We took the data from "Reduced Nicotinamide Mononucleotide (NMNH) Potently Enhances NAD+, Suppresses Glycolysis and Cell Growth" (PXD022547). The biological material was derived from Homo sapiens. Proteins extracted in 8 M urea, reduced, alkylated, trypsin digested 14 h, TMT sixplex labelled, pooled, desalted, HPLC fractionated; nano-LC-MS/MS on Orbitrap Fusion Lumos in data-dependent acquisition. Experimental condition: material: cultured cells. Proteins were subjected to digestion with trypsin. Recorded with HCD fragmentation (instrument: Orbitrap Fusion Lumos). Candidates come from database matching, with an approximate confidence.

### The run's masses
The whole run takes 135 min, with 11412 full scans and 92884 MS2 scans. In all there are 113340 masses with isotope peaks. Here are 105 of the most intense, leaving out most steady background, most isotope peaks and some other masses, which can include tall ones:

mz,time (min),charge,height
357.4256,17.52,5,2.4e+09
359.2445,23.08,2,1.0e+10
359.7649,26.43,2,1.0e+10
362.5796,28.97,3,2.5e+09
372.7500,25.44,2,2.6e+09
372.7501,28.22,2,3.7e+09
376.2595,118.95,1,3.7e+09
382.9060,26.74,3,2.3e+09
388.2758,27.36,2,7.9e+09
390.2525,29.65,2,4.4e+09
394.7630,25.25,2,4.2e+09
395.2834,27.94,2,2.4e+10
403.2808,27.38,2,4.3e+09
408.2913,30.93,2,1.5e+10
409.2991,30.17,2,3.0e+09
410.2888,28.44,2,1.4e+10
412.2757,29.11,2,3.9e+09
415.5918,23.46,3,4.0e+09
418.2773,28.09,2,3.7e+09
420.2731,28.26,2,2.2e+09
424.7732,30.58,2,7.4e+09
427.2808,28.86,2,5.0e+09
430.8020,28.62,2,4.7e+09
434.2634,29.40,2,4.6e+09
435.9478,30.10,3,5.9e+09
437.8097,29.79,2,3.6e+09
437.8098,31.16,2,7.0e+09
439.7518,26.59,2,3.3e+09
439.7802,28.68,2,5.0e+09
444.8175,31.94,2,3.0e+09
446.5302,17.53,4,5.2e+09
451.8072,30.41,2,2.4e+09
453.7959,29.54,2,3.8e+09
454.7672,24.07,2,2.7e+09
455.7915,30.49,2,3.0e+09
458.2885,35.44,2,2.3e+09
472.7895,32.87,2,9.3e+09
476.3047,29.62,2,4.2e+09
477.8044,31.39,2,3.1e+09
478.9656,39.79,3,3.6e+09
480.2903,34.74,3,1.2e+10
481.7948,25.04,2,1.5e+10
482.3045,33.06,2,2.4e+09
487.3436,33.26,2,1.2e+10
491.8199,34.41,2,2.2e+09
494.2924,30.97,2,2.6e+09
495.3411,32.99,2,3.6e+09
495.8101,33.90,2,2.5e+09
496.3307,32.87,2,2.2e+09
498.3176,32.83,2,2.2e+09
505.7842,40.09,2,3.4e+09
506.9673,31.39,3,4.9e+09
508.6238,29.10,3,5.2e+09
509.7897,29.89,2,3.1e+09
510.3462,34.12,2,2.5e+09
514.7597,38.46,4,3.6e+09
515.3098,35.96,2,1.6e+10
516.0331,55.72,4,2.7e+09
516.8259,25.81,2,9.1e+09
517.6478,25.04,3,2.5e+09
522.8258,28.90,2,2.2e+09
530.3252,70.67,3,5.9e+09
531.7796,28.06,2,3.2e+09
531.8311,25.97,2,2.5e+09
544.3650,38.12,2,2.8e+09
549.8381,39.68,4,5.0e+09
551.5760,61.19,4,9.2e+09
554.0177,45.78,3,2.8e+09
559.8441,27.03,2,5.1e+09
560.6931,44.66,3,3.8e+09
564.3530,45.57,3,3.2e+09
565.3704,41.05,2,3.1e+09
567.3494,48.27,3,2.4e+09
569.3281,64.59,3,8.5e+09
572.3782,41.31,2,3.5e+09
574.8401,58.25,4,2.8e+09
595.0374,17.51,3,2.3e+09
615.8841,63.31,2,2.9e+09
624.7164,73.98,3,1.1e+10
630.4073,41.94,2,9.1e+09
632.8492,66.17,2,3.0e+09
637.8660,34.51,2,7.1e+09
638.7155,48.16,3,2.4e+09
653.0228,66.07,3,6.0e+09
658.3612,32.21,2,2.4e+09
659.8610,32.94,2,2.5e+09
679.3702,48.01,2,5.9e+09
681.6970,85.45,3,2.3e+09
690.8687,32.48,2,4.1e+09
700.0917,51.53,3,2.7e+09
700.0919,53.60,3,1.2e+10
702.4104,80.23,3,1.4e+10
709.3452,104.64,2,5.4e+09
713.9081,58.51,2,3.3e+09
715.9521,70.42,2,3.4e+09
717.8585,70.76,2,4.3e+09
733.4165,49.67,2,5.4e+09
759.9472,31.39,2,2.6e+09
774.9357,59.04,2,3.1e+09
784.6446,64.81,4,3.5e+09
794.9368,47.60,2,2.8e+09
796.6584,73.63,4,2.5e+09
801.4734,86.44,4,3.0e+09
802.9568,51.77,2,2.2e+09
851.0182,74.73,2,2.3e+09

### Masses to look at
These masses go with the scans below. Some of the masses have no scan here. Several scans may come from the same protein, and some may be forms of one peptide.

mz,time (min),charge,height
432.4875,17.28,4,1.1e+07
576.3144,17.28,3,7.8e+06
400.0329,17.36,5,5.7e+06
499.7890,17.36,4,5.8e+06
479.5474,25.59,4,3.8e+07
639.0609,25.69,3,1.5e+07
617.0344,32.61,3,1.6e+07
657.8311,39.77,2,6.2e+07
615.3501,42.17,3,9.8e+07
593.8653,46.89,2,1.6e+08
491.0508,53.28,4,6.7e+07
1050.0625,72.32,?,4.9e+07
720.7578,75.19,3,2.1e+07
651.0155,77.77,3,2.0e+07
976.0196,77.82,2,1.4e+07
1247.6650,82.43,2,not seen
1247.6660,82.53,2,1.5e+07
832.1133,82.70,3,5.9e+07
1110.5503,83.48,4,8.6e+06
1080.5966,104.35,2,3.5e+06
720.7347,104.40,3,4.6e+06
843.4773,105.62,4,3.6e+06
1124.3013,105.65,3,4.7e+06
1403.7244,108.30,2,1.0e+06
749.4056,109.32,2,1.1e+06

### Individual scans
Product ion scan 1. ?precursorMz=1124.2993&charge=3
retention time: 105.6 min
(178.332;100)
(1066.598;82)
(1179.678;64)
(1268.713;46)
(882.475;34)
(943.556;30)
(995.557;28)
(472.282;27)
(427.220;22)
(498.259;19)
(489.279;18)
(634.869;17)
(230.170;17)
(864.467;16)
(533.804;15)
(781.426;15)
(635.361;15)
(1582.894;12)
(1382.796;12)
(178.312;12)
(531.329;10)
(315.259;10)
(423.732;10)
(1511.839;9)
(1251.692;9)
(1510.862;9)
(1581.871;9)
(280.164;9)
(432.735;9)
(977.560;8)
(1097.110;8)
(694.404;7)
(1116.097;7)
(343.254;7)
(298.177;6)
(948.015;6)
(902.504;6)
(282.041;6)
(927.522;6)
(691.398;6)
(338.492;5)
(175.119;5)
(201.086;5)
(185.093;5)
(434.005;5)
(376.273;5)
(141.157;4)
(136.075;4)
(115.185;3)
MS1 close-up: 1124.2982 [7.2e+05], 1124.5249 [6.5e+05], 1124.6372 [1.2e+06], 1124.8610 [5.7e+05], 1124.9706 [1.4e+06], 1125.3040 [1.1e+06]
Sequences that fit:
1. (tmt)-ISTYSTIAIPSIEAIAELPLDYK(tmt)FTR - secure, 99%
Marked peaks: 136.075 [Y immonium]; 175.119 [y1+]; 185.093 [int. PS]; 201.086 [int. EA]; 230.170 [intact tag]; 280.164 [int. IPS-H2O]; 298.177 [int. IPS]; 315.259 [a1+]; 343.254 [b1+]; 427.220 [int. PSIE]; 472.282 [y5++]; 531.329 [b3+]; 634.869 [y8++]; 691.398 [y9++]; 694.404 [b4+]; 781.426 [b5+]; 864.467 [b6-H2O+]; 882.475 [b6+]; 943.556 [y5+]; 948.015 [y14++]; 977.560 [b7-H2O+]; 995.557 [b7+]; 1066.598 [b8+]; 1179.678 [b9+]; 1251.692 [y8-NH3+]; 1268.713 [y8+]; 1510.862 [y10+]; 1581.871 [y11+]

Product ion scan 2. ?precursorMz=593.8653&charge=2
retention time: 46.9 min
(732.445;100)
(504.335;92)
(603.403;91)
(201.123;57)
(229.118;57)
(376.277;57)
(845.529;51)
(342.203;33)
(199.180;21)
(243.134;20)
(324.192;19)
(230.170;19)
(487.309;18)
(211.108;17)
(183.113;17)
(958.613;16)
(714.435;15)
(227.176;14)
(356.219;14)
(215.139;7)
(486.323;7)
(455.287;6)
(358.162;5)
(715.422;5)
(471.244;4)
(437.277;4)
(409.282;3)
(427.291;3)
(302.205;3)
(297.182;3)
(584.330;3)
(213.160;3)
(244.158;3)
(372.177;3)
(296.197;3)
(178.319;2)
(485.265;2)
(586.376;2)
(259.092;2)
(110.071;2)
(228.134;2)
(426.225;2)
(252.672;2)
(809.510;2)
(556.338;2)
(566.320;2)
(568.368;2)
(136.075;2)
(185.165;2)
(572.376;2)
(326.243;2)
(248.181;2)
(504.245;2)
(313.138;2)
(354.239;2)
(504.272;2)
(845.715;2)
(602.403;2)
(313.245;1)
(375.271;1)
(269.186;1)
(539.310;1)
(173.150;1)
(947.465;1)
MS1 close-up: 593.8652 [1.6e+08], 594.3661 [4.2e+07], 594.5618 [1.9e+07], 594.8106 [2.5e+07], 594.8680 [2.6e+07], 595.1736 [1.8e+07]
Sequences that fit:
1. EVLLEVQK(tmt) - secure, 99%
Marked peaks: 185.165 [int. VL-CO]; 199.180 [int. LL-CO]; 201.123 [a2+]; 211.108 [b2-H2O+]; 213.160 [int. VL]; 215.139 [int. LE-CO]; 227.176 [int. LL]; 228.134 [int. VQ]; 229.118 [b2+]; 230.170 [intact tag]; 243.134 [int. LE]; 324.192 [b3-H2O+]; 326.243 [int. VLL]; 342.203 [b3+]; 356.219 [int. LLE]; 376.277 [y1+]; 427.291 [a4+]; 437.277 [b4-H2O+]; 455.287 [b4+]; 486.323 [y2-H2O+]; 487.309 [y2-NH3+]; 504.335 [y2+]; 556.338 [a5+]; 566.320 [b5-H2O+]; 584.330 [b5+]; 586.376 [y3-NH3+]; 603.403 [y3+]; 714.435 [y4-H2O+]; 715.422 [y4-NH3+]; 732.445 [y4+]; 845.529 [y5+]; 958.613 [y6+]

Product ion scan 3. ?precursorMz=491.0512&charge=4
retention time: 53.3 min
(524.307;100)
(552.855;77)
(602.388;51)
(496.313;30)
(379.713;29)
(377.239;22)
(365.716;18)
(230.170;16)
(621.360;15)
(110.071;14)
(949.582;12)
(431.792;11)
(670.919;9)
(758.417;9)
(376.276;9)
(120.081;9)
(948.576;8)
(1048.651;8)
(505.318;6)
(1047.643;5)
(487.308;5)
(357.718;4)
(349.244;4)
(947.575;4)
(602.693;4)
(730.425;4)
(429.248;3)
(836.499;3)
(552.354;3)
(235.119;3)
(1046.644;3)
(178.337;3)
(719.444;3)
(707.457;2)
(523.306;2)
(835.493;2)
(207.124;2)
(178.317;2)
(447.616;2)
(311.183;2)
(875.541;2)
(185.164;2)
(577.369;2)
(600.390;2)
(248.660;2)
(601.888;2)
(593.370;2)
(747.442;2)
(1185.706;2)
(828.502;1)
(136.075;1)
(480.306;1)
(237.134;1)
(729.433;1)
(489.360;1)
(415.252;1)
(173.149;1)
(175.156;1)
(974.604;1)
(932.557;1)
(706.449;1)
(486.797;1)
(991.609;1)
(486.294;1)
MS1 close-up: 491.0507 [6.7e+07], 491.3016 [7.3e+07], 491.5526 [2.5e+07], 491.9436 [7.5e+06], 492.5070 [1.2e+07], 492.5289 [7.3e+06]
Sequences that fit:
1. (tmt)-FFPHVLEK(tmt)EK(tmt) - secure, 99%
Marked peaks: 110.071 [H immonium]; 120.081 [F immonium]; 207.124 [int. PH-CO]; 230.170 [intact tag]; 235.119 [int. PH]; 237.134 [int. HV]; 349.244 [a1+]; 376.276 [y1+]; 377.239 [b1+]; 379.713 [b4++]; 429.248 [b5++]; 431.792 [y3++]; 447.616 [y7+++]; 486.294 [b8+++]; 486.797 [precursor-NH3++++]; 487.308 [y2-H2O+]; 496.313 [y4++]; 505.318 [y2+]; 524.307 [b2+]; 552.855 [y5++]; 593.370 [a3+]; 600.390 [int. LEK(tmt)]; 602.388 [y6++]; 621.360 [b3+]; 670.919 [y7++]; 719.444 [y8++]; 729.433 [int. LEK(tmt)E]; 730.425 [a4+]; 758.417 [b4+]

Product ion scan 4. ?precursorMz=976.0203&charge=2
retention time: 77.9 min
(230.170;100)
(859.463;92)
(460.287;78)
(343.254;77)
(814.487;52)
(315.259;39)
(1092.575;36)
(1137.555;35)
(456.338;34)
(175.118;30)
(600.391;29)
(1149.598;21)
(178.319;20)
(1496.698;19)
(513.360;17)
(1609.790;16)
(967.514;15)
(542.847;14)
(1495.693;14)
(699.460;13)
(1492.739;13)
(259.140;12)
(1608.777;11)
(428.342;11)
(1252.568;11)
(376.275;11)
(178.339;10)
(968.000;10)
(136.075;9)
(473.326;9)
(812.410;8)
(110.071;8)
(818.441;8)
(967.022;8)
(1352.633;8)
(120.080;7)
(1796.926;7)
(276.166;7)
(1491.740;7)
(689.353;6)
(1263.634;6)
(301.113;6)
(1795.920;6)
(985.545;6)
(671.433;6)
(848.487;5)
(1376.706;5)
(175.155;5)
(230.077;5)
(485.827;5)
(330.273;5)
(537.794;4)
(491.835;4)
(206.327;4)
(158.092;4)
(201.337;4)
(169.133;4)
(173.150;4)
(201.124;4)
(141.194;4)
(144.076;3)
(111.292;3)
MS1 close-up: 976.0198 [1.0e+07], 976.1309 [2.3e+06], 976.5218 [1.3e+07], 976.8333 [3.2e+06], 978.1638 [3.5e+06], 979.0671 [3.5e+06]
Sequences that fit:
1. (tmt)-LLGSVDYDGINDAITR - secure, 99%
Marked peaks: 136.075 [Y immonium]; 158.092 [y1-NH3+]; 175.118 [y1+]; 230.077 [int. ND]; 230.170 [intact tag]; 259.140 [y2-NH3+]; 276.166 [y2+]; 301.113 [int. NDA]; 315.259 [a1+]; 343.254 [b1+]; 428.342 [a2+]; 456.338 [b2+]; 460.287 [y4+]; 513.360 [b3+]; 600.391 [b4+]; 689.353 [y6+]; 699.460 [b5+]; 814.487 [b6+]; 859.463 [y8+]; 967.022 [precursor-H2O++]; 967.514 [precursor-NH3++]; 1092.575 [b8+]; 1137.555 [y10+]; 1149.598 [b9+]; 1252.568 [y11+]; 1491.740 [b12+]; 1495.693 [y14+]; 1496.698 [y14+ 13C]; 1608.777 [y15+]; 1609.790 [y15+ 13C]

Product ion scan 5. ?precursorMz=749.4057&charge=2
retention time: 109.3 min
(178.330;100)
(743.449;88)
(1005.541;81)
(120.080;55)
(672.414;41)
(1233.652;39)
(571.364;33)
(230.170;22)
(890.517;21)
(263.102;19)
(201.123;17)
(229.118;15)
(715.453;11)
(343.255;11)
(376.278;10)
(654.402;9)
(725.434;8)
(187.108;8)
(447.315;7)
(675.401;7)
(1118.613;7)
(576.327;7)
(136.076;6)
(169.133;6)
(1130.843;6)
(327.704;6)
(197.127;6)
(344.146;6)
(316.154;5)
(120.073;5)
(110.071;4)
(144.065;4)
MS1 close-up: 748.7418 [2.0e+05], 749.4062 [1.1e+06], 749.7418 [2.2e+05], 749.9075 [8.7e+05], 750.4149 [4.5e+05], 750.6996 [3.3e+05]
Sequences that fit:
1. (tmt)-LLDTAFDLDVF - secure, 99%
Marked peaks: 120.080 [F immonium]; 201.123 [int. LD-CO]; 229.118 [int. LD]; 230.170 [intact tag]; 263.102 [int. FD]; 343.255 [b1+]; 344.146 [int. DLD]; 571.364 [b3+]; 654.402 [b4-H2O+]; 672.414 [b4+]; 715.453 [a5+]; 725.434 [b5-H2O+]; 743.449 [b5+]; 890.517 [b6+]; 1005.541 [b7+]; 1233.652 [b9+]

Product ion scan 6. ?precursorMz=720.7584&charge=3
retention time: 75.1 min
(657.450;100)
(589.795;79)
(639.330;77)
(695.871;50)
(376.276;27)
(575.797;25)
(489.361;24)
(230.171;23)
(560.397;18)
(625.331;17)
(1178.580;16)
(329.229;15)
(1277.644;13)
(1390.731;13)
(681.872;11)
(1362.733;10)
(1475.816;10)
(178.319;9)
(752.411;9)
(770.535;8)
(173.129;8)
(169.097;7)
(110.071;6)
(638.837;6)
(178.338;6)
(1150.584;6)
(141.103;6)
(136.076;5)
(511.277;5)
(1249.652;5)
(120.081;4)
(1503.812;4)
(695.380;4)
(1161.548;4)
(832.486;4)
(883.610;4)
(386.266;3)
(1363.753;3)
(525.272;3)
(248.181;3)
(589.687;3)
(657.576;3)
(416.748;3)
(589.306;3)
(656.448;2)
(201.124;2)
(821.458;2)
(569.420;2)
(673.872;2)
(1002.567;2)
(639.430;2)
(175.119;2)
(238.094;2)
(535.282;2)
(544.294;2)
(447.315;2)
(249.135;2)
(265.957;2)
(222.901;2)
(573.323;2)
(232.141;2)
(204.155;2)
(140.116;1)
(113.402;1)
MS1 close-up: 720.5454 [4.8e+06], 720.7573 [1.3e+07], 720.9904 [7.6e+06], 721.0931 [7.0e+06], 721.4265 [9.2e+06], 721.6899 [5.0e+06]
Sequences that fit:
1. (tmt)-RFGLEGC(cam)EVLIPALK(tmt) - secure, 99%
Marked peaks: 120.081 [F immonium]; 141.103 [int. PA-CO]; 169.097 [int. PA]; 230.171 [intact tag]; 329.229 [y4++]; 376.276 [y1+]; 386.266 [b1+]; 416.748 [b5++]; 489.361 [y2+]; 525.272 [b7++]; 560.397 [y3+]; 589.795 [b8++]; 639.330 [b9++]; 657.450 [y4+]; 695.871 [b10++]; 752.411 [b11++]; 770.535 [y5+]; 832.486 [b5+]; 883.610 [y6+]; 1150.584 [a8+]; 1161.548 [b8-NH3+]; 1178.580 [b8+]; 1249.652 [a9+]; 1277.644 [b9+]; 1362.733 [a10+]; 1390.731 [b10+]; 1475.816 [a11+]; 1503.812 [b11+]

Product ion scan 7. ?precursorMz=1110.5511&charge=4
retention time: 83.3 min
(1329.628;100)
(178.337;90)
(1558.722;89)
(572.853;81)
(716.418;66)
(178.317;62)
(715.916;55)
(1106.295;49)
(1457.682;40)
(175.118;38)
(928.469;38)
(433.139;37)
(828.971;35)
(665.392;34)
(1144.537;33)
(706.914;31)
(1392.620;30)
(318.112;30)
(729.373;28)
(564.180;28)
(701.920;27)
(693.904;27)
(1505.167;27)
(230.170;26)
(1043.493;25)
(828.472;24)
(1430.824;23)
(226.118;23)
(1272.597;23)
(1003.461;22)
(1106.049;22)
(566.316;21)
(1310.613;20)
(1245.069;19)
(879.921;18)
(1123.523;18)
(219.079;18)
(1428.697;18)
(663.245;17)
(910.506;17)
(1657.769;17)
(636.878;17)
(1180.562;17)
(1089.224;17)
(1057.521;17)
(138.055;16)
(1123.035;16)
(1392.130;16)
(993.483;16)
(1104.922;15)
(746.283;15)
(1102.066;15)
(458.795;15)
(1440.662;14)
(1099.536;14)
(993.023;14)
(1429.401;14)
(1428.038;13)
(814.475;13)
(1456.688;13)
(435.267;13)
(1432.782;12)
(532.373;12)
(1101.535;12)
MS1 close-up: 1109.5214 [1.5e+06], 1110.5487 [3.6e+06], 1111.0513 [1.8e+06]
Sequences that fit:
1. (tmt)-SLK(tmt)ELDQGTPQYMENMEQVFEQC(cam)QQFEEK(tmt)R selected as M+2 - uncertain, 40%
2. (tmt)-SLK(tmt)ELDQGTPQYMENMEQVFEQC(cam)Q(deam)QFEEK(tmt)R selected as M+1 - outside chance, 15%
3. (tmt)-SLK(tmt)ELDQGTPQYMENMEQVFEQC(cam)QQ(deam)FEEK(tmt)R selected as M+1 - outside chance, 15%
4. (tmt)-SLK(tmt)ELDQGTPQYMENMEQVFEQ(deam)C(cam)QQFEEK(tmt)R selected as M+1 - outside chance, 10%
The 1 Da shift has two readings: isotope or deamidation.
Marked peaks under the best match: 175.118 [y1+]; 230.170 [intact tag]; 458.795 [b4++]; 532.373 [y2+]; 572.853 [b6++]; 636.878 [b7++]; 665.392 [b8++]; 706.914 [b9-H2O++]; 715.916 [b9++]; 716.418 [b9++ 13C]; 828.472 [b11++]; 828.971 [b11++ 13C]; 1057.521 [y14++]; 1123.035 [y15++]; 1430.824 [b9+]

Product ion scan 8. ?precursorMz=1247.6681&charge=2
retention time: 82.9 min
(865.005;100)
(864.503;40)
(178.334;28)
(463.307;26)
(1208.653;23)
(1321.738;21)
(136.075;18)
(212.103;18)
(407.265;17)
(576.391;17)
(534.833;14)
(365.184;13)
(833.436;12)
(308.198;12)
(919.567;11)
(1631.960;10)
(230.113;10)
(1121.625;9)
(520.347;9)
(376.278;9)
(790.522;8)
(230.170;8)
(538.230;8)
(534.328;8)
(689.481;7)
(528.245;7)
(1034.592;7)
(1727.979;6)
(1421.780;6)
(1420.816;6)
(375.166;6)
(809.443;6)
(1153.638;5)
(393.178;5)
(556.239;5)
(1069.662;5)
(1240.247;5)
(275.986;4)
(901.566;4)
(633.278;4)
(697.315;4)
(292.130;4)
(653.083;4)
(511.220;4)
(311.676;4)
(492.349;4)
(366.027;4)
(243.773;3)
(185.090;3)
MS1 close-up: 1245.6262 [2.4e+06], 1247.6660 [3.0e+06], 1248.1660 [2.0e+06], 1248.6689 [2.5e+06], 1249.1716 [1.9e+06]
Sequences that fit:
1. TAGYYPNPPLVLSSDETLISK(tmt) - secure, 99%
Marked peaks: 136.075 [Y immonium]; 212.103 [b3-H2O+]; 230.113 [b3+]; 230.170 [intact tag]; 292.130 [int. AGY]; 308.198 [int. PPL]; 365.184 [a4+]; 375.166 [b4-H2O+]; 376.278 [y1+]; 393.178 [b4+]; 407.265 [int. PPLV]; 463.307 [y2+]; 520.347 [int. PPLVL]; 528.245 [a5+]; 538.230 [b5-H2O+]; 556.239 [b5+]; 576.391 [y3+]; 689.481 [y4+]; 790.522 [y5+]; 864.503 [y14++]; 919.567 [y6+]; 1034.592 [y7+]; 1121.625 [y8+]; 1208.653 [y9+]; 1321.738 [y10+]; 1420.816 [y11+]; 1727.979 [y14+]

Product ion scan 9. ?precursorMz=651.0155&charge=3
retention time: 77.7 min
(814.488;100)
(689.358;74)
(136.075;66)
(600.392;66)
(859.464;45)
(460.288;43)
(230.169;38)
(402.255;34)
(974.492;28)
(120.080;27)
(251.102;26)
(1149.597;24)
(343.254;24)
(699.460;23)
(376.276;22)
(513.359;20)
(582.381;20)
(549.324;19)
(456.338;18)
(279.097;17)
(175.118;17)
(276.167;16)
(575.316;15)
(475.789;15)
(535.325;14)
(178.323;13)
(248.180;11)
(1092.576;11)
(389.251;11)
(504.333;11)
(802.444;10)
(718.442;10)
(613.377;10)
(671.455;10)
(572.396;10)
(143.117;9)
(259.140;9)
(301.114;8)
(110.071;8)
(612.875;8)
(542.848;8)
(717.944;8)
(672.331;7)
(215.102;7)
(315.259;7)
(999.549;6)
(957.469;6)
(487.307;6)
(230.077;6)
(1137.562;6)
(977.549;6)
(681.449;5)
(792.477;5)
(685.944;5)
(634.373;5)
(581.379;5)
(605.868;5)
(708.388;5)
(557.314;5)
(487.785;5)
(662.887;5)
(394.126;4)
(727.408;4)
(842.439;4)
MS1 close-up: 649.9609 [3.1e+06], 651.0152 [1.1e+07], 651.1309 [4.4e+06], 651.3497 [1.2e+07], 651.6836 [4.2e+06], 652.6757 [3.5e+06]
The same neutral mass as scan 4, in a different charge state and at about the same time. Shared peaks include scan 4's b8+, b9+, y1+, y2+, y4+, y6+, y8+ and y10+.
Sequences that fit:
1. (tmt)-LLGSVDYDGINDAITR - secure, 99%
Marked peaks: 136.075 [Y immonium]; 175.118 [y1+]; 215.102 [int. VD]; 230.077 [int. ND]; 230.169 [intact tag]; 251.102 [int. DY-CO]; 259.140 [y2-NH3+]; 276.167 [y2+]; 279.097 [int. DY]; 301.114 [int. NDA]; 315.259 [a1+]; 343.254 [b1+]; 389.251 [y3+]; 394.126 [int. DYD]; 456.338 [b2+]; 460.288 [y4+]; 513.359 [b3+]; 572.396 [a4+]; 575.316 [y5+]; 582.381 [b4-H2O+]; 600.392 [b4+]; 672.331 [y6-NH3+]; 681.449 [b5-H2O+]; 689.358 [y6+]; 699.460 [b5+]; 802.444 [y7+]; 814.488 [b6+]; 842.439 [y8-NH3+]; 859.464 [y8+]; 957.469 [y9-NH3+]; 974.492 [y9+]; 977.549 [b7+]; 1092.576 [b8+]; 1137.562 [y10+]; 1149.597 [b9+]

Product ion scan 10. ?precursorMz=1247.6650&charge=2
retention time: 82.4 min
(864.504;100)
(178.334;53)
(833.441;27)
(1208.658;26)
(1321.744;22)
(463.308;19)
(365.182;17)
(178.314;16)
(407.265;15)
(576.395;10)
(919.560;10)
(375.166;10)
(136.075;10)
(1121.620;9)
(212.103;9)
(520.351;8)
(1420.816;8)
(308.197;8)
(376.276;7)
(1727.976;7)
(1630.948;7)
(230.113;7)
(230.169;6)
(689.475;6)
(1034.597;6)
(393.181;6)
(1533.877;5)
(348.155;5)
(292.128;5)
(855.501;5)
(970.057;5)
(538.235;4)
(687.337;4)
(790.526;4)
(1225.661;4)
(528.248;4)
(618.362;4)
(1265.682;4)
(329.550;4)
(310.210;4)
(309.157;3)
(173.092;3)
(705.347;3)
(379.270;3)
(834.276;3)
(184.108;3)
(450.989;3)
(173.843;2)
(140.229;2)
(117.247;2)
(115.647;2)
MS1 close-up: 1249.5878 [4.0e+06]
Same precursor as scan 8 and at about the same time. The peaks in common include that scan's y6+, y7+, y8+, y9+, y10+, y11+, y14+ and y14++.
Sequences that fit:
1. TAGYYPNPPLVLSSDETLISK(tmt) - secure, 99%
Marked peaks: 136.075 [Y immonium]; 173.092 [b2+]; 212.103 [b3-H2O+]; 230.113 [b3+]; 230.169 [intact tag]; 292.128 [int. AGY]; 308.197 [int. PPL]; 309.157 [int. PNP]; 310.210 [int. PLV]; 365.182 [a4+]; 375.166 [b4-H2O+]; 376.276 [y1+]; 393.181 [b4+]; 407.265 [int. PPLV]; 463.308 [y2+]; 520.351 [int. PPLVL]; 538.235 [b5-H2O+]; 576.395 [y3+]; 618.362 [int. PNPPLV]; 689.475 [y4+]; 790.526 [y5+]; 855.501 [y14-H2O++]; 864.504 [y14++]; 919.560 [y6+]; 970.057 [y16++]; 1034.597 [y7+]; 1121.620 [y8+]; 1208.658 [y9+]; 1321.744 [y10+]; 1420.816 [y11+]; 1533.877 [y12+]; 1630.948 [y13+]; 1727.976 [y14+]

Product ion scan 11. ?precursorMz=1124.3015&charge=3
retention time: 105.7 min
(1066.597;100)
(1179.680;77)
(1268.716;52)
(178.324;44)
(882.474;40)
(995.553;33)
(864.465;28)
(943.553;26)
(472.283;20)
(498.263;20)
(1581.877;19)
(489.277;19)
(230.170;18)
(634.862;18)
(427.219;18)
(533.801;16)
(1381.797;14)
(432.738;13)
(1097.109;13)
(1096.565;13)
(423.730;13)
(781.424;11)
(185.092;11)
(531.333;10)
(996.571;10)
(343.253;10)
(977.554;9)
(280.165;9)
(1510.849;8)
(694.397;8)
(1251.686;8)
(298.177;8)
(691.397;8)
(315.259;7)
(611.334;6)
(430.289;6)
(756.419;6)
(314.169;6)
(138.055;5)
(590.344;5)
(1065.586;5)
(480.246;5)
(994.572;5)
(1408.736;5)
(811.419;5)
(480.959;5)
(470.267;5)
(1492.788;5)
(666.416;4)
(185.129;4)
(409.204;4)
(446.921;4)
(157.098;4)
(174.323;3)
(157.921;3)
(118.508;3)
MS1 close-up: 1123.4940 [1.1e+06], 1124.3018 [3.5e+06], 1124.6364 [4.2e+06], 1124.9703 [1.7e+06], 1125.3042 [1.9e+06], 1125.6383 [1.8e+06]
Same precursor as scan 1 and at about the same time. Shared peaks include scan 1's b9+, y5+, y5++, y8+, y8++, y9++, y10+ and y11+.
Sequences that fit:
1. (tmt)-ISTYSTIAIPSIEAIAELPLDYK(tmt)FTR - secure, 99%
Marked peaks: 157.098 [int. PS-CO]; 185.092 [int. PS]; 185.129 [int. IA]; 230.170 [intact tag]; 280.165 [int. IPS-H2O]; 298.177 [int. IPS]; 314.169 [int. IEA]; 315.259 [a1+]; 343.253 [b1+]; 427.219 [int. PSIE]; 430.289 [b2+]; 472.283 [y5++]; 531.333 [b3+]; 611.334 [int. PSIEAI]; 634.862 [y8++]; 691.397 [y9++]; 694.397 [b4+]; 781.424 [b5+]; 864.465 [b6-H2O+]; 882.474 [b6+]; 943.553 [y5+]; 977.554 [b7-H2O+]; 995.553 [b7+]; 1066.597 [b8+]; 1179.680 [b9+]; 1251.686 [y8-NH3+]; 1268.716 [y8+]; 1381.797 [y9+]; 1510.849 [y10+]; 1581.877 [y11+]

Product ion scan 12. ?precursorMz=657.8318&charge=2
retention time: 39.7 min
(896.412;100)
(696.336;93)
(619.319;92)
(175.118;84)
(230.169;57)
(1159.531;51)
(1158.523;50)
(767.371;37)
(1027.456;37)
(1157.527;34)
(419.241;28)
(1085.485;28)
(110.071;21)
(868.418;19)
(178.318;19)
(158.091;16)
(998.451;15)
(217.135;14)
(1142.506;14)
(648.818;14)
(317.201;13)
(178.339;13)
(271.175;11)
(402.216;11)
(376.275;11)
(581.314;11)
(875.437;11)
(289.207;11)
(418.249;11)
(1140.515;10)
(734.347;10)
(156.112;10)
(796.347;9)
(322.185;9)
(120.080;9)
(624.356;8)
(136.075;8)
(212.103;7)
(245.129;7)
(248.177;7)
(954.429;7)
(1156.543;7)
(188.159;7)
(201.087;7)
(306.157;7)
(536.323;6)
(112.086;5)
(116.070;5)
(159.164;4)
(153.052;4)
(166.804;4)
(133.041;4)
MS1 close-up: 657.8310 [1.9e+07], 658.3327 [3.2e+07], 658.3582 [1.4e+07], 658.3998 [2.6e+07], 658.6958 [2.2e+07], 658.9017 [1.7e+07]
Sequences that fit:
1. (tmt)-STYDAEMLR - secure, 99%
Marked peaks: 112.086 [R-NH3 immonium]; 136.075 [Y immonium]; 158.091 [y1-NH3+]; 175.118 [y1+]; 201.087 [int. AE]; 217.135 [int. ML-CO]; 230.169 [intact tag]; 245.129 [int. ML]; 271.175 [y2-NH3+]; 289.207 [a1+]; 317.201 [b1+]; 402.216 [y3-NH3+]; 418.249 [b2+]; 419.241 [y3+]; 581.314 [b3+]; 619.319 [y5+]; 648.818 [precursor-H2O++]; 696.336 [b4+]; 734.347 [y6+]; 767.371 [b5+]; 868.418 [a6+]; 896.412 [b6+]; 998.451 [y8+]; 1027.456 [b7+]

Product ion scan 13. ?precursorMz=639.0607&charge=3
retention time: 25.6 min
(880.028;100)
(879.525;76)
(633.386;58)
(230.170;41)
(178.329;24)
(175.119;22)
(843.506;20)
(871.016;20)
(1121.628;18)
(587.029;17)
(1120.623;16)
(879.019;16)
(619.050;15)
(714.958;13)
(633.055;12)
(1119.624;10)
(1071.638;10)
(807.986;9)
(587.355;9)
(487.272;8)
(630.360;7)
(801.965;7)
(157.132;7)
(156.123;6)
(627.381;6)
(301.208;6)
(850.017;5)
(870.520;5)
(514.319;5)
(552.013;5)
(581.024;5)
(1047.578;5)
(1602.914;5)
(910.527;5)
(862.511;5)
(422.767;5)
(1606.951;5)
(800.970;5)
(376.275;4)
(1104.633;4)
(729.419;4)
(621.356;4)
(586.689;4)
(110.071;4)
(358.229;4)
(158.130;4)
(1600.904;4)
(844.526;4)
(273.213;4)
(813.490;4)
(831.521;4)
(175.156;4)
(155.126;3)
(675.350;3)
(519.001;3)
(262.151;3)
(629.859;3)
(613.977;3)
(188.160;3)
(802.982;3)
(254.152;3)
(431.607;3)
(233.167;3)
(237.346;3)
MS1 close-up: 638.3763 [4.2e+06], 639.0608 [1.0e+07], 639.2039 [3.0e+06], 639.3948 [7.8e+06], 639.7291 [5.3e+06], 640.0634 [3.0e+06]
Sequences that fit:
1. (tmt)-AGEK(tmt)PNK(tmt)QISR - secure, 99%
Marked peaks: 175.119 [y1+]; 230.170 [intact tag]; 262.151 [y2+]; 273.213 [a1+]; 301.208 [b1+]; 358.229 [b2+]; 422.767 [b4++]; 487.272 [b3+]; 633.055 [precursor-H2O+++]; 633.386 [precursor-NH3+++]; 714.958 [y8++]; 807.986 [y10++]; 844.526 [b4+]; 862.511 [b10-NH3++]; 1071.638 [y7+]

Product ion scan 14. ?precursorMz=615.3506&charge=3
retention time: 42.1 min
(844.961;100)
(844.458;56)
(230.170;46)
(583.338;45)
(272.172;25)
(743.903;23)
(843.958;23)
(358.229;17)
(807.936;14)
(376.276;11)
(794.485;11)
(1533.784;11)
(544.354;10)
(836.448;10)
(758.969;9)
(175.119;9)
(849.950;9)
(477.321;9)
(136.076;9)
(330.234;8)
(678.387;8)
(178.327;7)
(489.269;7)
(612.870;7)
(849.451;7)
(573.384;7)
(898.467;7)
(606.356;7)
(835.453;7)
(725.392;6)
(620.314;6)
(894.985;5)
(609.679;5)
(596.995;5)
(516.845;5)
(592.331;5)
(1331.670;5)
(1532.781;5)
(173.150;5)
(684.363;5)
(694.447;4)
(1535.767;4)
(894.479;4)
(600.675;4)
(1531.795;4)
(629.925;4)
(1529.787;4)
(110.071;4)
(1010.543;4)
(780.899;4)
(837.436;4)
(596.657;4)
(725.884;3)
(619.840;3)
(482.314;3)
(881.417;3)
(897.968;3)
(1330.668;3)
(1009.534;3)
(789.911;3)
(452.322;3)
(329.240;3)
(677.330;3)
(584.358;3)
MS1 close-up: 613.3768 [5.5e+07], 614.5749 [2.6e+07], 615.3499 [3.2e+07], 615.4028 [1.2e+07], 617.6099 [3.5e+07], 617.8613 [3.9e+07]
Sequences that fit:
1. (tmt)-QMMGGFK(tmt)ETK(tmt) - secure, 99%
Marked peaks: 230.170 [intact tag]; 330.234 [a1+]; 358.229 [b1+]; 376.276 [y1+]; 477.321 [y2+]; 482.314 [y4++]; 489.269 [b2+]; 584.358 [y6++]; 609.679 [precursor-NH3+++]; 612.870 [y7++]; 619.840 [b7++]; 620.314 [b3+]; 677.330 [b4+]; 678.387 [y8++]; 684.363 [b8++]; 725.884 [b9-H2O++]; 743.903 [y9++]; 881.417 [b6+]

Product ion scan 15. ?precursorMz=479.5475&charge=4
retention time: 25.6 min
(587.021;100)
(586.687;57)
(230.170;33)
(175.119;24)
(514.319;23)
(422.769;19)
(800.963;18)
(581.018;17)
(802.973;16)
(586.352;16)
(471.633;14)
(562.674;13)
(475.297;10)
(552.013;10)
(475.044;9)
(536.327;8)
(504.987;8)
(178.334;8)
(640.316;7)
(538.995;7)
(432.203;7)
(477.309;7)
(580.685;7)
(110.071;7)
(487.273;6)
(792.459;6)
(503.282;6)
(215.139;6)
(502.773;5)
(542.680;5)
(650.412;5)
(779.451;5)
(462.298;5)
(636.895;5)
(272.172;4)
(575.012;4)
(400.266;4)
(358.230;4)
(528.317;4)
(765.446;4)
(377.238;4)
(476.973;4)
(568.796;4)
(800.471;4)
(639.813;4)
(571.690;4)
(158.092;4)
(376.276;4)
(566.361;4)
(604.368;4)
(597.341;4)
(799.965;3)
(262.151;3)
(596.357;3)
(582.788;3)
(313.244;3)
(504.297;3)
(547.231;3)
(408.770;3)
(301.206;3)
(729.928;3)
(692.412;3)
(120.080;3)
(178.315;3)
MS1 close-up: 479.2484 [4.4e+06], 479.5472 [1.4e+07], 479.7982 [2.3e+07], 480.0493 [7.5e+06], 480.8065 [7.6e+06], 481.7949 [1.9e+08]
Same neutral mass as scan 13, at another charge and at about the same time. The peaks in common include scan 13's b1+, b2+, b3+, b4++, y1+ and y2+.
Sequences that fit:
1. (tmt)-AGEK(tmt)PNK(tmt)QISR - secure, 99%
Marked peaks: 158.092 [y1-NH3+]; 175.119 [y1+]; 230.170 [intact tag]; 262.151 [y2+]; 301.206 [b1+]; 358.230 [b2+]; 422.769 [b4++]; 471.633 [b7+++]; 475.044 [precursor-H2O++++]; 475.297 [precursor-H2O++++ 13C]; 476.973 [y8+++]; 487.273 [b3+]; 514.319 [b8+++]; 528.317 [b6++]; 536.327 [y7++]; 538.995 [y10+++]; 552.013 [b9+++]; 581.018 [b10+++]

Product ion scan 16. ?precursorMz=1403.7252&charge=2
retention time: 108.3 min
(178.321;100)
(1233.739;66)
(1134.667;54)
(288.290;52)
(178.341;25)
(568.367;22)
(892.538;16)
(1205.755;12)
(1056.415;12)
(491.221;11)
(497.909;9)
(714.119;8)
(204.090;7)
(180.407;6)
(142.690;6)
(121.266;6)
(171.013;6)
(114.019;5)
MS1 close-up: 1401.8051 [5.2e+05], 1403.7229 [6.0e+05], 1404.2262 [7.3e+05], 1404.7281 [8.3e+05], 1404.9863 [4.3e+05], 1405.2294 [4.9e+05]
Sequences that fit:
1. (tmt)-LGPAPLNLEVPTYEFTSDDMVIVG - uncertain, 60%
Marked peaks: 568.367 [b4+]; 892.538 [b7+]; 1134.667 [b9+]; 1233.739 [b10+]

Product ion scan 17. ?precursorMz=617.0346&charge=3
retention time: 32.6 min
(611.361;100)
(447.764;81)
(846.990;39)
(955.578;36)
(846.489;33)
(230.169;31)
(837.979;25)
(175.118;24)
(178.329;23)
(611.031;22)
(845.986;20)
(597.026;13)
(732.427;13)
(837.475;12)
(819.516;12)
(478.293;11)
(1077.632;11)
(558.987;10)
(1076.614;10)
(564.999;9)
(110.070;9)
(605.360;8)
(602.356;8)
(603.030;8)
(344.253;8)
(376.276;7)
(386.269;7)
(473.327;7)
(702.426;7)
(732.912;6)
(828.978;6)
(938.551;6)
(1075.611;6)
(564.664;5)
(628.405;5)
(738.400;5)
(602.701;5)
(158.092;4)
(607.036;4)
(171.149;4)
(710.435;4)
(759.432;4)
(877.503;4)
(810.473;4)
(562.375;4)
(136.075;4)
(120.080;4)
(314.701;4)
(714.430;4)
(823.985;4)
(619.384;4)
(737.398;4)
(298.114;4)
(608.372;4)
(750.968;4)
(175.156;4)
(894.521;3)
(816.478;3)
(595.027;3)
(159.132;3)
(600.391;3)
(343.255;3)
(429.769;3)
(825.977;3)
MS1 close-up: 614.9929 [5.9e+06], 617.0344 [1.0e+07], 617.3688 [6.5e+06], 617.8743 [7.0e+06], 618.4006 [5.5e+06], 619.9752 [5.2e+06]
Sequences that fit:
1. (tmt)-RLEVLDSTK(tmt)SSR - probable, 90%
Marked peaks: 158.092 [y1-NH3+]; 175.118 [y1+]; 230.169 [intact tag]; 314.701 [b3++]; 386.269 [b1+]; 447.764 [y6++]; 478.293 [b6++]; 600.391 [a3+]; 602.356 [y9-H2O++]; 611.031 [precursor-H2O+++]; 611.361 [y9++]; 628.405 [b3+]; 710.435 [b4-NH3+]; 732.427 [y11++]; 750.968 [b9++]; 828.978 [b11-H2O++]; 837.979 [b11++]; 877.503 [y6-NH3+]; 894.521 [y6+]; 938.551 [b6-NH3+]; 955.578 [b6+]

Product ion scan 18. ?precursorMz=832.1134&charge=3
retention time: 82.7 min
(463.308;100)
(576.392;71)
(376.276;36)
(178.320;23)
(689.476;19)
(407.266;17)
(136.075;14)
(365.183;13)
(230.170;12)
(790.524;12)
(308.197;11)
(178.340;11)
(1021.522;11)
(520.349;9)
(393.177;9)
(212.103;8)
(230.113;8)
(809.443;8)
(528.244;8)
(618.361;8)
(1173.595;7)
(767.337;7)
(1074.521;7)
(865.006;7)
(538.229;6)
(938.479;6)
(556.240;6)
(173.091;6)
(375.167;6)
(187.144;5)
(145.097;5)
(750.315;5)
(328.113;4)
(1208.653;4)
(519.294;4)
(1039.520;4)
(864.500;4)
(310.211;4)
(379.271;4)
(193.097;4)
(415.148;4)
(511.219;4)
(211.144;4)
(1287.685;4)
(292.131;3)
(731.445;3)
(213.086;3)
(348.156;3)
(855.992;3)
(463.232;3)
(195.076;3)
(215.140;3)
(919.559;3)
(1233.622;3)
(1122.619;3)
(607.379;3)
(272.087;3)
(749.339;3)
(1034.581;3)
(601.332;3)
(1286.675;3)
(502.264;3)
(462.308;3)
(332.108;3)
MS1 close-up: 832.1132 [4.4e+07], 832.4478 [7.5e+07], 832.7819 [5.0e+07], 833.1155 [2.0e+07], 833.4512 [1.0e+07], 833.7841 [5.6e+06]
Same neutral mass as scan 10, at another charge and at about the same time. The peaks in common include scan 10's y2+, y3+, y4+, y5+, y6+, y7+, y9+ and y14++.
Sequences that fit:
1. TAGYYPNPPLVLSSDETLISK(tmt) - secure, 99%
Marked peaks: 136.075 [Y immonium]; 145.097 [a2+]; 173.091 [b2+]; 187.144 [int. TL-CO]; 211.144 [int. PL]; 212.103 [b3-H2O+]; 215.140 [int. TL]; 230.113 [b3+]; 230.170 [intact tag]; 292.131 [int. AGY]; 308.197 [int. PPL]; 310.211 [int. PLV]; 332.108 [int. SDE]; 365.183 [a4+]; 375.167 [b4-H2O+]; 376.276 [y1+]; 393.177 [b4+]; 407.266 [int. PPLV]; 463.308 [y2+]; 519.294 [int. PNPPL]; 520.349 [int. PPLVL]; 528.244 [a5+]; 538.229 [b5-H2O+]; 556.240 [b5+]; 576.392 [y3+]; 607.379 [int. PPLVLS]; 618.361 [int. PNPPLV]; 689.476 [y4+]; 750.315 [b7-NH3+]; 767.337 [b7+]; 790.524 [y5+]; 855.992 [y14-NH3++]; 864.500 [y14++]; 865.006 [y14++ 13C]; 919.559 [y6+]; 1034.581 [y7+]; 1074.521 [b10+]; 1173.595 [b11+]; 1208.653 [y9+]; 1286.675 [b12+]; 1287.685 [b12+ 13C]

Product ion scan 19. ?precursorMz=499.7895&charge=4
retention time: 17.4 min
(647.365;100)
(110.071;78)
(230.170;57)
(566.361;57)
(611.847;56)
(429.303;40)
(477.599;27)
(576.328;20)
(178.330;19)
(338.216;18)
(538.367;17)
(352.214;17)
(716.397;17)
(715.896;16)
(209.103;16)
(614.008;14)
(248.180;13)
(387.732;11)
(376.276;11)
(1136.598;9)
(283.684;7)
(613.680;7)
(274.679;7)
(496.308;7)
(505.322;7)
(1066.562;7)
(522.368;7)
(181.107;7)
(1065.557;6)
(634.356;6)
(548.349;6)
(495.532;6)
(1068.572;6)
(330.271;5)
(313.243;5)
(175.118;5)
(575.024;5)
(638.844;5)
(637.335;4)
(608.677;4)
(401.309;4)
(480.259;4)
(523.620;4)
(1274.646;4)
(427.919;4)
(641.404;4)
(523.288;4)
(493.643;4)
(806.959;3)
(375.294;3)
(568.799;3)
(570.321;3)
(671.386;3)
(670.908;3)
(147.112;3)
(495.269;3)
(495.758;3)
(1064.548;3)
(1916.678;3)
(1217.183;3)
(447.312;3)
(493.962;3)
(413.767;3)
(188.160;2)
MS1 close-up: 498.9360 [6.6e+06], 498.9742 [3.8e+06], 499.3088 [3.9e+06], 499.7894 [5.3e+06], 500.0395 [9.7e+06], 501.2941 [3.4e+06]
Sequences that fit:
1. K(tmt)AHHAAC(cam)K(tmt)EEK(tmt) - secure, 98%
Marked peaks: 110.071 [H immonium]; 181.107 [int. AH-CO]; 209.103 [int. AH]; 230.170 [intact tag]; 274.679 [b3-H2O++]; 283.684 [b3++]; 330.271 [a1+]; 352.214 [b4++]; 376.276 [y1+]; 387.732 [b5++]; 401.309 [a2+]; 429.303 [b2+]; 477.599 [y8+++]; 495.532 [precursor-NH3++++]; 496.308 [y4++]; 505.322 [y2+]; 523.288 [y9+++]; 523.620 [y9+++ 13C]; 538.367 [a3+]; 548.349 [b3-H2O+]; 566.361 [b3+]; 576.328 [y5++]; 611.847 [y6++]; 634.356 [y3+]; 647.365 [y7++]; 715.896 [y8++]; 716.397 [y8++ 13C]

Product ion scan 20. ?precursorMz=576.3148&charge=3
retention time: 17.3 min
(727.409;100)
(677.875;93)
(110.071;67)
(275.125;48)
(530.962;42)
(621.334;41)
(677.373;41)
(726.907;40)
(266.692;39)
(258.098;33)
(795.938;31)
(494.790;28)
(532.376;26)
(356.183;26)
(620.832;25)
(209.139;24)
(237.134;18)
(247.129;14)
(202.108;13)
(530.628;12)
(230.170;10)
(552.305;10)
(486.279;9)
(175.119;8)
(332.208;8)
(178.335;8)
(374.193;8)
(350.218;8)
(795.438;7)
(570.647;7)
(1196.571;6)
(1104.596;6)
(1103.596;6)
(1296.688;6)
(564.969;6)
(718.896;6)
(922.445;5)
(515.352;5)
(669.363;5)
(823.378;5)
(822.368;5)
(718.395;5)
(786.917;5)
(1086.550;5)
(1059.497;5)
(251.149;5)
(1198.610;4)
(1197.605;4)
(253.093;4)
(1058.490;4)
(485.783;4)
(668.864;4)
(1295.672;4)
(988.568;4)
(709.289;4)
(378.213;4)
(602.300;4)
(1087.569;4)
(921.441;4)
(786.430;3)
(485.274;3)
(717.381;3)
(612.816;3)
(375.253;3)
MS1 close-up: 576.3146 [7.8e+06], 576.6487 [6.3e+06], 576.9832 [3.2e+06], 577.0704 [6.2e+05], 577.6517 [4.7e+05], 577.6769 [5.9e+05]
Sequences that fit:
1. HHVLHDQNVDK(tmt)R - secure, 99%
Marked peaks: 110.071 [H immonium]; 175.119 [y1+]; 209.139 [int. HV-CO]; 230.170 [intact tag]; 237.134 [int. HV]; 247.129 [a2+]; 251.149 [int. LH]; 253.093 [int. HD]; 266.692 [y2++]; 275.125 [b2+]; 350.218 [int. HVL]; 356.183 [b3-H2O+]; 374.193 [b3+]; 485.783 [y6-H2O++]; 486.279 [y6-NH3++]; 494.790 [y6++]; 515.352 [y2-NH3+]; 530.628 [y11+++]; 532.376 [y2+]; 552.305 [y7++]; 620.832 [y8++]; 668.864 [y9-NH3++]; 669.363 [y9-NH3++ 13C]; 677.373 [y9++]; 718.395 [y10-NH3++]; 718.896 [y10-NH3++ 13C]; 726.907 [y10++]; 786.430 [y11-H2O++]; 786.917 [y11-NH3++]; 795.438 [y11++]; 988.568 [y6+]; 1103.596 [y7+]; 1104.596 [y7+ 13C]

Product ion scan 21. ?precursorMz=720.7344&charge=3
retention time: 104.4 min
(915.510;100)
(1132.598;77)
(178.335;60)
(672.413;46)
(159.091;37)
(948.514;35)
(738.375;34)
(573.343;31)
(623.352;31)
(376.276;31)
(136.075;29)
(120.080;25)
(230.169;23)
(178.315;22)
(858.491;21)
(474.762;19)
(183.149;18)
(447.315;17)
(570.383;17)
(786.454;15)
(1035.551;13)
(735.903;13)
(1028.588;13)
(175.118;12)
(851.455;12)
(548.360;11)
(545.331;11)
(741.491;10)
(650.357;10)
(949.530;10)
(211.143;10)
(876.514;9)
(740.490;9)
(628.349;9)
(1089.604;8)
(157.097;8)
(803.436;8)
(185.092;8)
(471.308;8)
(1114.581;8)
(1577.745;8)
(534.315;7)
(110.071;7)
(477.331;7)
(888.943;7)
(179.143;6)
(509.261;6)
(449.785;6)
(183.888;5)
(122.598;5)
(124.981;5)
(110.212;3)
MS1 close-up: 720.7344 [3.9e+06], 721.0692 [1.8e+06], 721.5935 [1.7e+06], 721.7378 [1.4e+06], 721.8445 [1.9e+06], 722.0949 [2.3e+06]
Sequences that fit:
1. (tmt)-ITEVWGIPSPIDTVFTR - secure, 99%
Marked peaks: 120.080 [F immonium]; 157.097 [int. PS-CO]; 159.091 [W immonium]; 175.118 [y1+]; 183.149 [int. IP-CO]; 185.092 [int. PS]; 211.143 [int. IP]; 230.169 [intact tag]; 474.762 [y8++]; 573.343 [b3+]; 623.352 [y5+]; 672.413 [b4+]; 735.903 [y13-H2O++]; 738.375 [y6+]; 851.455 [y7+]; 858.491 [b5+]; 915.510 [b6+]; 948.514 [y8+]; 1028.588 [b7+]; 1035.551 [y9+]; 1114.581 [y10-H2O+]; 1132.598 [y10+]

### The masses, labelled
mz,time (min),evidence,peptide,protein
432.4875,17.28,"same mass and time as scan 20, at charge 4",HHVLHDQNVDK(tmt)R,OGDH
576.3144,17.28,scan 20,HHVLHDQNVDK(tmt)R,OGDH
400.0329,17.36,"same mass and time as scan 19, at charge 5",K(tmt)AHHAAC(cam)K(tmt)EEK(tmt),PACSIN2
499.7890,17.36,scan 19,K(tmt)AHHAAC(cam)K(tmt)EEK(tmt),PACSIN2
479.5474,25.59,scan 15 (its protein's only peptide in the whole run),(tmt)-AGEK(tmt)PNK(tmt)QISR,CTDSPL2 (rests on one peptide)
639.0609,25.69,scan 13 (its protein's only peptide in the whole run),(tmt)-AGEK(tmt)PNK(tmt)QISR,CTDSPL2 (rests on one peptide)
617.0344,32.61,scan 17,(tmt)-RLEVLDSTK(tmt)SSR,UQCRFS1 (or a close relative)
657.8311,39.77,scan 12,(tmt)-STYDAEMLR,PIK3C2B
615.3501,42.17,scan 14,(tmt)-QMMGGFK(tmt)ETK(tmt),PACSIN2
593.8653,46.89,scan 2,EVLLEVQK(tmt),PACSIN2
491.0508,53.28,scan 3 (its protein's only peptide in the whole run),(tmt)-FFPHVLEK(tmt)EK(tmt),GINS4 (rests on one peptide)
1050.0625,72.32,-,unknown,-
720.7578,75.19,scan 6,(tmt)-RFGLEGC(cam)EVLIPALK(tmt),OGDH
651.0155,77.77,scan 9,(tmt)-LLGSVDYDGINDAITR,PIK3C2B
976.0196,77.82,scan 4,(tmt)-LLGSVDYDGINDAITR,PIK3C2B
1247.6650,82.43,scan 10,TAGYYPNPPLVLSSDETLISK(tmt),NT5DC1
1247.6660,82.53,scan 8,TAGYYPNPPLVLSSDETLISK(tmt),NT5DC1
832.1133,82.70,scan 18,TAGYYPNPPLVLSSDETLISK(tmt),NT5DC1
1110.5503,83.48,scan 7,(tmt)-SLK(tmt)ELDQGTPQYMENMEQVFEQC(cam)QQFEEK(tmt)R selected as M+2 (uncertain),PACSIN2
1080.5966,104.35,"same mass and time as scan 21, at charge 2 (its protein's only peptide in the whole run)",(tmt)-ITEVWGIPSPIDTVFTR,PRG4 (rests on one peptide)
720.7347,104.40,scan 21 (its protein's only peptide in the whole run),(tmt)-ITEVWGIPSPIDTVFTR,PRG4 (rests on one peptide)
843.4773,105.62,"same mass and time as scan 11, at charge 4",(tmt)-ISTYSTIAIPSIEAIAELPLDYK(tmt)FTR,NT5DC1
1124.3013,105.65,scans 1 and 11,(tmt)-ISTYSTIAIPSIEAIAELPLDYK(tmt)FTR,NT5DC1
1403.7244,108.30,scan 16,(tmt)-LGPAPLNLEVPTYEFTSDDMVIVG (uncertain),"UQCRFS1, if the peptide is right"
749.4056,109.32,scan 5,(tmt)-LLDTAFDLDVF,OGDH

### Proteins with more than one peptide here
- Scans 1, 8, 10, 11 and 18: 2 peptides of 5'-nucleotidase domain-containing protein 1 (NT5DC1, Q5TFE4). These scans cover residues 402-427 and 435-455 of its 455 residues.
- Scans 2, 7, 14 and 19: 4 peptides of Protein kinase C and casein kinase substrate in neurons protein 2 (PACSIN2, Q9UNF0). These scans cover residues 123-132, 157-167, 211-240 and 246-253 of its 486 residues.
- Scans 4, 9 and 12: 2 peptides of Phosphatidylinositol 4-phosphate 3-kinase C2 domain-containing subunit beta (PIK3C2B, O00750). These scans cover residues 222-237 and 242-250 of its 1634 residues.
- Scans 5, 6 and 20: 3 peptides of 2-oxoglutarate dehydrogenase complex component E1 (OGDH, Q02218). These scans cover residues 277-291, 687-698 and 1009-1019 of its 1023 residues.